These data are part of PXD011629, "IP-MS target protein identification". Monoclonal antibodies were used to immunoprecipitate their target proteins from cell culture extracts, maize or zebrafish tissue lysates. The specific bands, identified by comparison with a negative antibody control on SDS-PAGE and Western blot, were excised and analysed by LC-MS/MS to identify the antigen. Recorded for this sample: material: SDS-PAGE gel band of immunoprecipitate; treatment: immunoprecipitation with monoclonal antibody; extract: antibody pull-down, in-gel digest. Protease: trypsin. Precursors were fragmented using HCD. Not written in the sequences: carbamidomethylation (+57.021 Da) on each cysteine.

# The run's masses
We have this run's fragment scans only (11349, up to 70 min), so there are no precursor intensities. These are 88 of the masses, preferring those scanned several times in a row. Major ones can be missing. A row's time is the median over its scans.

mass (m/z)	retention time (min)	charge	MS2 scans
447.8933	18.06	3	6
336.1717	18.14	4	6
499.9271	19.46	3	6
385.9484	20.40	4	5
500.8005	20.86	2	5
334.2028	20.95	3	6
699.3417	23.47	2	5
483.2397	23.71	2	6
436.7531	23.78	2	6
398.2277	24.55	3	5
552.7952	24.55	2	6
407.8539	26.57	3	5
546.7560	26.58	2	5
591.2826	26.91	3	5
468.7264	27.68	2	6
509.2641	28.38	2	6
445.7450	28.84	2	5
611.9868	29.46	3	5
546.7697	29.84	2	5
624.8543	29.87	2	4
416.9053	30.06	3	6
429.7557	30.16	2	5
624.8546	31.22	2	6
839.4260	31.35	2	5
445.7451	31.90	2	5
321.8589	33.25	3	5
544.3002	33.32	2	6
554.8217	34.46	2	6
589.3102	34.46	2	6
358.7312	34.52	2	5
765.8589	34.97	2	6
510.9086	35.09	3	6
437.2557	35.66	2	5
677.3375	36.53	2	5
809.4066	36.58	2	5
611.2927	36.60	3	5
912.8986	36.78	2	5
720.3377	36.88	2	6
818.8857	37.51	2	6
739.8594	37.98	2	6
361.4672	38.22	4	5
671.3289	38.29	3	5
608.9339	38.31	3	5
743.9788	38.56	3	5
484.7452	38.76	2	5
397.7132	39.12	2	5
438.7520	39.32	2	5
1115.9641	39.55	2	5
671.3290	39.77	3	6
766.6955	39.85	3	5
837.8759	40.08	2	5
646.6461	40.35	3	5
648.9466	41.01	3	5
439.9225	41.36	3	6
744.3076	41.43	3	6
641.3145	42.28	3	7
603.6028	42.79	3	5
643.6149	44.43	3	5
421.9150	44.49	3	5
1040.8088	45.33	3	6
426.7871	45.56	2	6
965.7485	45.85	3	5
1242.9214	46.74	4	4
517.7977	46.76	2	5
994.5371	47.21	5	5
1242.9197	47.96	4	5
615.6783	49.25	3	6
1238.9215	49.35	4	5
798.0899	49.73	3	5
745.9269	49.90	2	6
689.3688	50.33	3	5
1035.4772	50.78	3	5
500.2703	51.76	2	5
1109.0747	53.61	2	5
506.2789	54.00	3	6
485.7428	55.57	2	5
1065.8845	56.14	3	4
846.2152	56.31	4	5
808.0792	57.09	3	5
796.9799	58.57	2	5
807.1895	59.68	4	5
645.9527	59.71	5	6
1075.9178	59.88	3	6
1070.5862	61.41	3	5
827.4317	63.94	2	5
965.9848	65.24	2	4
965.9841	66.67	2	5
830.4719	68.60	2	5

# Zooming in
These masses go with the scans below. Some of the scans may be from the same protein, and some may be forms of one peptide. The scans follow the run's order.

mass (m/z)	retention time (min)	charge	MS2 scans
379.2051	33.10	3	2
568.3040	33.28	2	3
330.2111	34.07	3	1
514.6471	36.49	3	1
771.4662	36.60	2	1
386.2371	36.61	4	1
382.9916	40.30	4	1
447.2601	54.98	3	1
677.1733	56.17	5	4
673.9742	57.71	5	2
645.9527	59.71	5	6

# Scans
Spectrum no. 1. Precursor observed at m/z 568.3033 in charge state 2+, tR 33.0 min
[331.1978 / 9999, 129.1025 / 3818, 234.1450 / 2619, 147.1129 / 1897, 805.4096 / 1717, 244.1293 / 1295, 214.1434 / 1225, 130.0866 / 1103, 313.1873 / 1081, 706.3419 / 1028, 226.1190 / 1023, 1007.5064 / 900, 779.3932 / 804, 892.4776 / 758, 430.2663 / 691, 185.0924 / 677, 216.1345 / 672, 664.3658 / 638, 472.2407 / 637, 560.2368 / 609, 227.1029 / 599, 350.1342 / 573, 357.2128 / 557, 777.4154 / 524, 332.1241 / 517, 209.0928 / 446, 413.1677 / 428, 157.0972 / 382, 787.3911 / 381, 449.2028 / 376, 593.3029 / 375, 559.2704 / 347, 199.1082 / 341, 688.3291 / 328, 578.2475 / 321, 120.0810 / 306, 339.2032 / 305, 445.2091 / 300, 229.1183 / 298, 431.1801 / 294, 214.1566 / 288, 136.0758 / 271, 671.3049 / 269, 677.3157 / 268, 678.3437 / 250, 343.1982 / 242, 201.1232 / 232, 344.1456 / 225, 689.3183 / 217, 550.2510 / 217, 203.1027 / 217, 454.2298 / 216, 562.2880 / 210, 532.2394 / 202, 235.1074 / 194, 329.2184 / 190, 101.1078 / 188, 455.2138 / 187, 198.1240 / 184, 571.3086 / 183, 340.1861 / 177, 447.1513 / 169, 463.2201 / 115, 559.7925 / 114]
Assigned peaks:
ion	m/z
y1	147.1129
y2	234.1450
y3	331.1978
y4	430.2663
y6	664.3658
y7	779.3932
y8	892.4776
y9	1007.5064
b2	244.1293
b3	357.2128
b4	472.2407
b5	559.2704
b6	706.3419
b7	805.4096
y1-H2O	129.1025
y1-NH3	130.0866
y3-H2O	313.1873
b2-H2O	226.1190
b2-NH3	227.1029
b3-H2O	339.2032
b3-NH3	340.1861
b4-H2O	454.2298
b4-NH3	455.2138
b6-H2O	688.3291
b6-NH3	689.3183
a1	101.1078
a2	216.1345
a3	329.2184
a6	678.3437
a7	777.4154
parent-NH3++	559.7925
int(PS-CO)	157.0972
int(PS)	185.0924
int(DI-CO)	201.1232
int(DI)	229.1183
int(SF)	235.1074
int(DSF-H2O)	332.1241
int(DID)	344.1456
int(DSF)	350.1342
int(DIDS)	431.1801
int(DSFV)	449.2028
int(IDSF)	463.2201
F immonium	120.0810
Sequence: KDIDSFVPSK
Reliability: 99%

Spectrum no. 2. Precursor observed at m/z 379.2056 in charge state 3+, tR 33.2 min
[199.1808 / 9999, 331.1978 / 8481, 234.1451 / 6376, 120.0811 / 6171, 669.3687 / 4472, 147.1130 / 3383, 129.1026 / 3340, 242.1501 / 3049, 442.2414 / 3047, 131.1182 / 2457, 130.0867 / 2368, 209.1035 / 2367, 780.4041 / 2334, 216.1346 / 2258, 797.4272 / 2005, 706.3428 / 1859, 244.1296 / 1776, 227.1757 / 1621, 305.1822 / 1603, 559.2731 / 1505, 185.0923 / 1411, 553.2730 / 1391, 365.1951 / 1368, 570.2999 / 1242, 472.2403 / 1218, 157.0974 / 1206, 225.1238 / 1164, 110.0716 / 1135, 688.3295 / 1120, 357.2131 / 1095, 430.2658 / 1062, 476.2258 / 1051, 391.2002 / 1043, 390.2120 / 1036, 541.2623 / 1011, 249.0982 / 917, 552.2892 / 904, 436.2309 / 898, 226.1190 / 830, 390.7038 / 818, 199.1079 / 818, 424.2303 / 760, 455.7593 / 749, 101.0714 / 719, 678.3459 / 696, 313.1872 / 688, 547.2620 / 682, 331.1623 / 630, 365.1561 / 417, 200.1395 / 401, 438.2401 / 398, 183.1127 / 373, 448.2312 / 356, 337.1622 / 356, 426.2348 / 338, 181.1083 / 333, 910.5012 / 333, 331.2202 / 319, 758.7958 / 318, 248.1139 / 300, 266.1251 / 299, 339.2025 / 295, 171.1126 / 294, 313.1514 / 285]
The same neutral mass as scan 1, in a different charge state and at about the same time. Recurring here: scan 1's b3, b4, b5, b6, y1, y2, y3 and y4.
Assigned peaks:
ion	m/z
y1	147.1130
y2	234.1451
y3	331.1978
y4	430.2658
b2	244.1296
b3	357.2131
b4	472.2403
b5	559.2731
b6	706.3428
y1-H2O	129.1026
y1-NH3	130.0867
y3-H2O	313.1872
y3-H2O++	157.0974
b2-H2O	226.1190
b3-H2O	339.2025
b5-H2O	541.2623
b6-H2O	688.3295
a2	216.1346
a6	678.3459
int(PS)	185.0923
F immonium	120.0811
Sequence: KDIDSFVPSK
Reliability: 99%

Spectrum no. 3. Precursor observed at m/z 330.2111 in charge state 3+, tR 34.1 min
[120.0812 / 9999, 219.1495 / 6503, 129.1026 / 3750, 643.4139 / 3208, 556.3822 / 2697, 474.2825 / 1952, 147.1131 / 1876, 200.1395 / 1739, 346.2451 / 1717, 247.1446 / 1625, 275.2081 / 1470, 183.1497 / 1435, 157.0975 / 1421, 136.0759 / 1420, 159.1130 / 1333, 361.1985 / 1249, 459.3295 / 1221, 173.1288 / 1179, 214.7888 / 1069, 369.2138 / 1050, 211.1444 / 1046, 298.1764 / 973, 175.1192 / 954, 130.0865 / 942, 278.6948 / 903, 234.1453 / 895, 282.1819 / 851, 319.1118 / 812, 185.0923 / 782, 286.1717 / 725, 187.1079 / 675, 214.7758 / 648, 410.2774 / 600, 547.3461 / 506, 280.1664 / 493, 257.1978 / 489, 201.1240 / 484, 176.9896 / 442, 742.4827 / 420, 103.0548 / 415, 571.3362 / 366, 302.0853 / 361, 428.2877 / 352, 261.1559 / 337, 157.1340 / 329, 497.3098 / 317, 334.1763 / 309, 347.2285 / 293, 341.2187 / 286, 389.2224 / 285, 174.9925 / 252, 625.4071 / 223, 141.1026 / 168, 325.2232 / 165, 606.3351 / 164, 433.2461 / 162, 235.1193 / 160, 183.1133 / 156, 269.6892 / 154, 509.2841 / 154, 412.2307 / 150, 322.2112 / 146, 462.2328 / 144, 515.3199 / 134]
Assigned peaks:
ion	m/z
y1	147.1131
y2	275.2081
y3	346.2451
y4	459.3295
y5	556.3822
y5++	278.6948
y6	643.4139
y6++	322.2112
y7	742.4827
b2	247.1446
b4	433.2461
y1-H2O	129.1026
y1-NH3	130.0865
y2-H2O	257.1978
y6-H2O	625.4071
a2	219.1495
int(SP-CO)	157.0975
int(VS-CO)	159.1130
int(PL-CO)	183.1497
int(SP)	185.0923
int(VS)	187.1079
int(AK)	200.1395
int(PL)	211.1444
int(SPL-H2O)	280.1664
int(PLA)	282.1819
int(SPL)	298.1764
int(FVS)	334.1763
int(SPLA)	369.2138
int(PLAK)	410.2774
F immonium	120.0812
Sequence: VFVSPLAKK
Reliability: 99%

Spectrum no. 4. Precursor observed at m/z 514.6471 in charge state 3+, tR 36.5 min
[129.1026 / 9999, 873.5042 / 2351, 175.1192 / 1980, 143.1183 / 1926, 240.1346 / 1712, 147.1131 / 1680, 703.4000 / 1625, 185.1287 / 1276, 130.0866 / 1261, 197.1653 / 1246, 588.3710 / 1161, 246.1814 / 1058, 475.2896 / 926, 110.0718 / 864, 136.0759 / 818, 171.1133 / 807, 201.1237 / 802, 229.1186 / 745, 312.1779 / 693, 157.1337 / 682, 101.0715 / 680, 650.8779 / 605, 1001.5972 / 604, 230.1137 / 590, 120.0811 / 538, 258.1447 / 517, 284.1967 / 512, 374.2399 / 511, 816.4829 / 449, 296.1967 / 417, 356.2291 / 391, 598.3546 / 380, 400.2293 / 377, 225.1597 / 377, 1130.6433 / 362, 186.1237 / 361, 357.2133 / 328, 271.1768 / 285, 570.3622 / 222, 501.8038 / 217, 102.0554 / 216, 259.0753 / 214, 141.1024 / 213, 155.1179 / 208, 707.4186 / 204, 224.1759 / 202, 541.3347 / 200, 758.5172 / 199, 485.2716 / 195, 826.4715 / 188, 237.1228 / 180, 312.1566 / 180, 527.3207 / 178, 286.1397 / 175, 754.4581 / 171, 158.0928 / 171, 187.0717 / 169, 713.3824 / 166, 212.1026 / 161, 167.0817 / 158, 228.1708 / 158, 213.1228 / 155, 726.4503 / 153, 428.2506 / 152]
Assigned peaks:
ion	m/z
y1	147.1131
y2	246.1814
y3	374.2399
y4	475.2896
y5	588.3710
y6	703.4000
y7	816.4829
y8	873.5042
y9	1001.5972
y10	1130.6433
y12++	650.8779
y13++	707.4186
b5	541.3347
b7	726.4503
y1-H2O	129.1026
y1-NH3	130.0866
y2-H2O	228.1708
y3-H2O	356.2291
y3-NH3	357.2133
y5-H2O	570.3622
y7-NH3++	400.2293
y8-H2O++	428.2506
b2-H2O	224.1759
b2-NH3	225.1597
b3-NH3	296.1967
int(LAV)	284.1967
int(GID)	286.1397
Q immonium	101.0715
E immonium	102.0554
Sequence: KLAVEKGIDLTQVK
Reliability: 99%

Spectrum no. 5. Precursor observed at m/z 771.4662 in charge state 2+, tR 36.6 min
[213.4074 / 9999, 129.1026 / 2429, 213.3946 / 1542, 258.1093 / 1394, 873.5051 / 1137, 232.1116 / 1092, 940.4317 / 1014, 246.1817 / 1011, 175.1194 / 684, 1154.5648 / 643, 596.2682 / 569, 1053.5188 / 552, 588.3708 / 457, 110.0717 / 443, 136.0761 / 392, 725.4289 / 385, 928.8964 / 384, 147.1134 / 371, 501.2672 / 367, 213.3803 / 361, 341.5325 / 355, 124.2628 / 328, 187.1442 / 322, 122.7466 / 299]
The same neutral mass as scan 4, at another charge and at about the same time. Recurring here: scan 4's y1, y2, y5 and y8.
Assigned peaks:
ion	m/z
y1	147.1134
y2	246.1817
y5	588.3708
y8	873.5051
y1-H2O	129.1026
Sequence: KLAVEKGIDLTQVK
Reliability: 90%

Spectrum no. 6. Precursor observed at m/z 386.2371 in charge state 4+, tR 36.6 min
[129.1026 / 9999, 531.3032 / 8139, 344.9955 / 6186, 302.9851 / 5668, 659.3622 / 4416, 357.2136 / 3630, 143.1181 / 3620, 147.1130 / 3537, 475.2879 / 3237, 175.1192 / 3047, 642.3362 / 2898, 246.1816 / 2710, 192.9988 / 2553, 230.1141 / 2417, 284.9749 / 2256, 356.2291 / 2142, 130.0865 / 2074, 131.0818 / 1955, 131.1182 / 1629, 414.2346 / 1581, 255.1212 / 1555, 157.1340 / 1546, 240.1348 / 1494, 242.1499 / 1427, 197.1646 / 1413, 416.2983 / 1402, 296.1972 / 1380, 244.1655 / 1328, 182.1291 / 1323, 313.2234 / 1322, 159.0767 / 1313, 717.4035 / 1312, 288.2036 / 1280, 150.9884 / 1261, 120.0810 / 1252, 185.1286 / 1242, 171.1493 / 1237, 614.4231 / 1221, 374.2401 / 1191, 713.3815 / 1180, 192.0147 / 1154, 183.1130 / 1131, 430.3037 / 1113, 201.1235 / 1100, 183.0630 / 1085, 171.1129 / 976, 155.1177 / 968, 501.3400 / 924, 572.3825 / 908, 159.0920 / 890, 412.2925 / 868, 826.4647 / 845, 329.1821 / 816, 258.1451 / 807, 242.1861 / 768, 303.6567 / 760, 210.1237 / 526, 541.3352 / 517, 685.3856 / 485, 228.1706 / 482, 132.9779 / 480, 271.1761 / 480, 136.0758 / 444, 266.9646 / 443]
The same neutral mass as scan 4, at another charge and at about the same time. Shared peaks include scan 4's b5, y1, y2, y3 and y4.
Assigned peaks:
ion	m/z
y1	147.1130
y2	246.1816
y3	374.2401
y4	475.2879
b2	242.1861
b3	313.2234
b4	412.2925
b5	541.3352
y1-H2O	129.1026
y1-NH3	130.0865
y2-H2O	228.1706
y3-H2O	356.2291
y3-NH3	357.2136
y6-H2O	685.3856
b3-NH3	296.1972
Sequence: KLAVEKGIDLTQVK
Reliability: 99%

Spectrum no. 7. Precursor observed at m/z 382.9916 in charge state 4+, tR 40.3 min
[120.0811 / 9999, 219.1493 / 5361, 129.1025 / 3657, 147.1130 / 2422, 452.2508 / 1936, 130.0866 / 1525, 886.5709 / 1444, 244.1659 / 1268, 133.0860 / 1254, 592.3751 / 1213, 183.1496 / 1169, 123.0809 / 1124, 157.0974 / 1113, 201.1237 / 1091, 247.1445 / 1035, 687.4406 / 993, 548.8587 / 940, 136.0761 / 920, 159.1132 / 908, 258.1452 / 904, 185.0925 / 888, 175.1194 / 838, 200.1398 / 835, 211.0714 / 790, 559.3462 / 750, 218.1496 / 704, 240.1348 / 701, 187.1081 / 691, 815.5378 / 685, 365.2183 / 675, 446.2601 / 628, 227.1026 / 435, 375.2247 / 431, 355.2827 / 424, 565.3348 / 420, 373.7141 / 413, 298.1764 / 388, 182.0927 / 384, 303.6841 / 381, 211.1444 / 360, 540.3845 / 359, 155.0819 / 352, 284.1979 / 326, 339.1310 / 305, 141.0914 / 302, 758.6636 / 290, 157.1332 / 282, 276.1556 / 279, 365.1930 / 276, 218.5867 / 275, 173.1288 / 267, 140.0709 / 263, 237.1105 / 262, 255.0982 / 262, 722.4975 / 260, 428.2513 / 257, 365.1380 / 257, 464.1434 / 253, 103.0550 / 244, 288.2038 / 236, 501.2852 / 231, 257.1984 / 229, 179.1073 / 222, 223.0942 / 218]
Compared with scan 3, the neutral mass is about 540.33 Da heavier. The peaks in common include scan 3's b2 and y1. Shifted by that mass, divided by the ion's charge: scan 3's y2 to 815.5378 (y7 here), y3 to 886.5709 (y8 here), y5++ to 548.8587 (y10++ here), y6++ to 592.3751 (y11++ here).
Assigned peaks:
ion	m/z
y1	147.1130
y2	276.1556
y3	375.2247
y4	446.2601
y5	559.3462
y6	687.4406
y7	815.5378
y8	886.5709
y10++	548.8587
y11++	592.3751
b2	247.1445
y1-H2O	129.1025
y1-NH3	130.0866
y2-H2O	258.1452
y4-H2O	428.2513
a2	219.1493
int(SP-CO)	157.0974
int(VS-CO)	159.1132
int(PL-CO)	183.1496
int(SP)	185.0925
int(VS)	187.1081
int(AK)	200.1398
int(PL)	211.1444
int(KK)	257.1984
int(LAV)	284.1979
int(SPL)	298.1764
F immonium	120.0811
Sequence: VFVSPLAKKLAVEK
Reliability: 99%

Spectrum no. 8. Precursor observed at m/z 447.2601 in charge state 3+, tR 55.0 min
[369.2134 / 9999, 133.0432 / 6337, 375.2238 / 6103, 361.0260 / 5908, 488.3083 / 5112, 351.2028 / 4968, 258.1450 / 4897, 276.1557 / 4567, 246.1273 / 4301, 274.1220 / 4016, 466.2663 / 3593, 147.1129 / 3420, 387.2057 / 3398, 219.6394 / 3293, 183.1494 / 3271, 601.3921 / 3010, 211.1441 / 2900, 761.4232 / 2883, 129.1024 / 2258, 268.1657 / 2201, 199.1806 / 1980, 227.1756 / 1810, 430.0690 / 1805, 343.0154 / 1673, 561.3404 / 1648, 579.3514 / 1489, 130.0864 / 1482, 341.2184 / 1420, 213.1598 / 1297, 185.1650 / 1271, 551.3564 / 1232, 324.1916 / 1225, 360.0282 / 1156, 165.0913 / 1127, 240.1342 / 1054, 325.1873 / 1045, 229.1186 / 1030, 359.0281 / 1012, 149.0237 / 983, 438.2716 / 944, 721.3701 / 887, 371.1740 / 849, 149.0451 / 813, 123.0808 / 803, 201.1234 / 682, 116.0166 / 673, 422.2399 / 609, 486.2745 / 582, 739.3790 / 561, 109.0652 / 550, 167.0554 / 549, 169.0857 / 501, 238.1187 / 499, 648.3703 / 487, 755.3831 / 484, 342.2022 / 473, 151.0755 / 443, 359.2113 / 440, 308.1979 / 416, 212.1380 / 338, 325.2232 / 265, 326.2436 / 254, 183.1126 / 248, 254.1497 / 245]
Assigned peaks:
ion	m/z
y1	147.1129
y2	276.1557
y3	375.2238
y4	488.3083
y5	601.3921
y6	761.4232
b2	211.1441
b3	268.1657
b4	369.2134
b5	466.2663
b6	579.3514
b7	739.3790
y1-H2O	129.1024
y1-NH3	130.0864
y2-H2O	258.1450
b4-H2O	351.2028
b6-H2O	561.3404
b7-H2O	721.3701
a2	183.1494
a4	341.2184
a5	438.2716
a6	551.3564
int(IV-CO)	185.1650
int(II-CO)	199.1806
int(VE-CO)	201.1234
int(IV)	213.1598
int(II)	227.1756
int(VE)	229.1186
int(LC-CO)	246.1273
int(LC)	274.1220
int(IVE-H2O)	324.1916
int(IIV)	326.2436
int(IVE)	342.2022
int(PLC)	371.1740
int(LCI)	387.2057
int(CIIV)	486.2745
C(cam) immonium	133.0432
Sequence: PLGTPLCIIVEK
Reliability: 99%

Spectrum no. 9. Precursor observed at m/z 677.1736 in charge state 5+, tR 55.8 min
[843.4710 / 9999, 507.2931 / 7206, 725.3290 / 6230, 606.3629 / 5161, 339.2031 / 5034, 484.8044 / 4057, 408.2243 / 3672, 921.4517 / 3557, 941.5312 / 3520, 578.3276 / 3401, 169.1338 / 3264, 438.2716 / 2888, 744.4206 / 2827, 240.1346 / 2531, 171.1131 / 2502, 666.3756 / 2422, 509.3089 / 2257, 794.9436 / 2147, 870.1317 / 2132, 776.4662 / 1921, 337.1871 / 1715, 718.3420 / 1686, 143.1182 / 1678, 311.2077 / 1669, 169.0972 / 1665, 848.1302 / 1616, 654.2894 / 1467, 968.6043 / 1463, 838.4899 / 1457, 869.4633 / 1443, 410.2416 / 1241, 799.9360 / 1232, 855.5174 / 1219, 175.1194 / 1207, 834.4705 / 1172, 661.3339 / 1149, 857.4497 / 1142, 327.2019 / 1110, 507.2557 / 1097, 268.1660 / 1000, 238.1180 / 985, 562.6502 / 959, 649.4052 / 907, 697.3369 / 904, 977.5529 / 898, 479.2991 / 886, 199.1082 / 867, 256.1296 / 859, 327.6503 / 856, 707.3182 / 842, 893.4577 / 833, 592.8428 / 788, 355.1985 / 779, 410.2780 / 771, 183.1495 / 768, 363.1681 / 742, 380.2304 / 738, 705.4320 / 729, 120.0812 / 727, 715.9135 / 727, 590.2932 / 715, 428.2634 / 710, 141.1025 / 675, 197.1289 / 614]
Assigned peaks:
ion	m/z
y1	175.1194
y7	855.5174
y7++	428.2634
y8	968.6043
y8++	484.8044
y10++	592.8428
y11++	666.3756
y12++	715.9135
y13++	744.4206
y14++	794.9436
y15++	843.4710
y15+++	562.6502
y17++	941.5312
y25+++	869.4633
b2	171.1131
b3	268.1660
b4	339.2031
b6	507.2931
b7	578.3276
b9	776.4662
y7-NH3	838.4899
y15-H2O++	834.4705
a2	143.1182
a4	311.2077
a6	479.2991
int(AP-CO)	141.1025
int(AP)	169.0972
int(VP-CO)	169.1338
int(VP)	197.1289
int(PT)	199.1082
int(PTG-H2O)	238.1180
int(APA)	240.1346
int(PTG)	256.1296
int(APAP)	337.1871
int(VPTG)	355.1985
int(PAPAA)	408.2243
int(PAAVV)	438.2716
int(PPTGPG)	507.2557
F immonium	120.0812
Sequence: VAPAPAAVVPPTGPGM(+15.99)APVPTGVFTDIPISNIRR
Reliability: 90%

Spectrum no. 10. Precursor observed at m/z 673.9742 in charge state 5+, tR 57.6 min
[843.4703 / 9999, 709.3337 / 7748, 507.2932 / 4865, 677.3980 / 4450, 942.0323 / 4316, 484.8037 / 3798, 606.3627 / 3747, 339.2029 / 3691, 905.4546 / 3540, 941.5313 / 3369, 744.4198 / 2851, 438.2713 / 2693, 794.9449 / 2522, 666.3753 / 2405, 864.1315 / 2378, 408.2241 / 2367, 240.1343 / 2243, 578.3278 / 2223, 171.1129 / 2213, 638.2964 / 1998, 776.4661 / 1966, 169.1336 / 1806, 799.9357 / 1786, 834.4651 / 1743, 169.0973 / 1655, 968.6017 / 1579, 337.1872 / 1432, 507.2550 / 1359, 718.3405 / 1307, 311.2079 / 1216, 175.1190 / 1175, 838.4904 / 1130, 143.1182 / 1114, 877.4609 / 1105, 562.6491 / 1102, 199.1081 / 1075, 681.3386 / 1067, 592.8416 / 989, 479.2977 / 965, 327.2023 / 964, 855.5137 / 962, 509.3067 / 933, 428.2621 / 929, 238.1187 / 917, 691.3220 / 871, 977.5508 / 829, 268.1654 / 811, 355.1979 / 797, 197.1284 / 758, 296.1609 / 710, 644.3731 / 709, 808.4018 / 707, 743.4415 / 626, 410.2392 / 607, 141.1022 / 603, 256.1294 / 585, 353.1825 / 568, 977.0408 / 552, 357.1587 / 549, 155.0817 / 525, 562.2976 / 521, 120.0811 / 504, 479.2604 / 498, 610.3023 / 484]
Against scan 9, this peptide measures about 16.00 Da lighter. Recurring here: scan 9's y8++, y10++, y11++, y13++, y14++, y15++, y15+++ and y17++. Shifted by that mass, divided by the ion's charge: that scan's y25+++ to 864.1315.
Assigned peaks:
ion	m/z
y1	175.1190
y7	855.5137
y7++	428.2621
y8	968.6017
y8++	484.8037
y10++	592.8416
y11++	666.3753
y13++	744.4198
y14++	794.9449
y15++	843.4703
y15+++	562.6491
y17++	941.5313
y18++	977.0408
y25+++	864.1315
b2	171.1129
b3	268.1654
b4	339.2029
b6	507.2932
b7	578.3278
b8	677.3980
b9	776.4661
y7-NH3	838.4904
y15-H2O++	834.4651
a2	143.1182
a4	311.2079
a6	479.2977
int(AP-CO)	141.1022
int(GP)	155.0817
int(AP)	169.0973
int(VP-CO)	169.1336
int(VP)	197.1284
int(PT)	199.1081
int(PTG-H2O)	238.1187
int(APA)	240.1343
int(PTG)	256.1294
int(PPT)	296.1609
int(APAP)	337.1872
int(PPTG)	353.1825
int(VPTG)	355.1979
int(PGMA)	357.1587
int(PAPAA)	408.2241
int(PAAVV)	438.2713
int(PPTGPG)	507.2550
F immonium	120.0811
y17++ isotope	942.0323
y18++ isotope	977.5508
Sequence: VAPAPAAVVPPTGPGMAPVPTGVFTDIPISNIRR
Reliability: 99%

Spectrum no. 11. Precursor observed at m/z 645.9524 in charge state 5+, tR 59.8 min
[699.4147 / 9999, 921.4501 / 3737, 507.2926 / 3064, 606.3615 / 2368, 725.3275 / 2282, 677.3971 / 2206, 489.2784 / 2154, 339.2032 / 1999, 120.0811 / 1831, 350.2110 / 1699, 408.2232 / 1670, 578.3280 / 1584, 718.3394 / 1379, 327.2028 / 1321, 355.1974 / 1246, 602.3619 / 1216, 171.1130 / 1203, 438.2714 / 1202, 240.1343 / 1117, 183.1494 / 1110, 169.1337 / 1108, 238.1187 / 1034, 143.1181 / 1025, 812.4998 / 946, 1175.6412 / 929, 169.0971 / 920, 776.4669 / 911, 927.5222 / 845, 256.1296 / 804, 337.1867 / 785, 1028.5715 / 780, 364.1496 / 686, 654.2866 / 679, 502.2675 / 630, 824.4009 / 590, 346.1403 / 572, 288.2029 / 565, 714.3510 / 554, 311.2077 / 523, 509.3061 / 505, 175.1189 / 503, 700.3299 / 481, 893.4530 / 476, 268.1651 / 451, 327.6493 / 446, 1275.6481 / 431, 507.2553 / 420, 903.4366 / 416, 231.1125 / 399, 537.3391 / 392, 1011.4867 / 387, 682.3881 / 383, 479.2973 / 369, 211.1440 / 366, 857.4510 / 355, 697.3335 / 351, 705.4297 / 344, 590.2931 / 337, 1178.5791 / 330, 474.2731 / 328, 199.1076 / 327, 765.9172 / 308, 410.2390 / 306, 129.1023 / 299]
Relative to scan 9, this peptide measures about 156.11 Da lighter. The peaks in common include scan 9's b2, b3, b4, b6, b7, b9 and y1. Shifted by that mass, divided by the ion's charge: that scan's y7 to 699.4147 (y6 here), y7++ to 350.2110 (y6++ here), y8 to 812.4998 (y7 here).
Assigned peaks:
ion	m/z
y1	175.1189
y2	288.2029
y4	489.2784
y5	602.3619
y6	699.4147
y6++	350.2110
y7	812.4998
y8	927.5222
y9	1028.5715
y10	1175.6412
b2	171.1130
b3	268.1651
b4	339.2032
b6	507.2926
b7	578.3280
b8	677.3971
b9	776.4669
y6-NH3	682.3881
a2	143.1181
a4	311.2077
a6	479.2973
int(AP)	169.0971
int(IP-CO)	183.1494
int(PT)	199.1076
int(IP)	211.1440
int(PTG-H2O)	238.1187
int(APA)	240.1343
int(PTG)	256.1296
int(APAP)	337.1867
int(FTD-H2O)	346.1403
int(VPTG)	355.1974
int(FTD)	364.1496
int(PAPAA)	408.2232
int(PAAVV)	438.2714
int(PTGVF)	502.2675
int(PPTGPG)	507.2553
F immonium	120.0811
Sequence: VAPAPAAVVPPTGPGM(+15.99)APVPTGVFTDIPISNIR
Reliability: 99%

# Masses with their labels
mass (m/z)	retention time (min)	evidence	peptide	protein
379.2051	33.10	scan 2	KDIDSFVPSK	DLAT
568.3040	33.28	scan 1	KDIDSFVPSK	DLAT
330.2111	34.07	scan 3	VFVSPLAKK	DLAT
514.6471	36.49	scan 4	KLAVEKGIDLTQVK	DLAT
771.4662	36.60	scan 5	KLAVEKGIDLTQVK	DLAT
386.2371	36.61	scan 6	KLAVEKGIDLTQVK	DLAT
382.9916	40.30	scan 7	VFVSPLAKKLAVEK	DLAT
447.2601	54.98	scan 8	PLGTPLCIIVEK	DLAT
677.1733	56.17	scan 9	VAPAPAAVVPPTGPGM(+15.99)APVPTGVFTDIPISNIRR	DLAT
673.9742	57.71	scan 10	VAPAPAAVVPPTGPGMAPVPTGVFTDIPISNIRR	DLAT
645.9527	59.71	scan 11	VAPAPAAVVPPTGPGM(+15.99)APVPTGVFTDIPISNIR	DLAT

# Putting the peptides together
- Scans 1, 2, 3, 4, 5, 6, 7, 8, 9, 10 and 11: 7 peptides of Dihydrolipoyllysine-residue acetyltransferase component of pyruvate dehydrogenase complex, mitochondrial (DLAT, P10515, Homo sapiens). These scans cover residues 285-296, 355-376 and 387-430 of its 647 residues.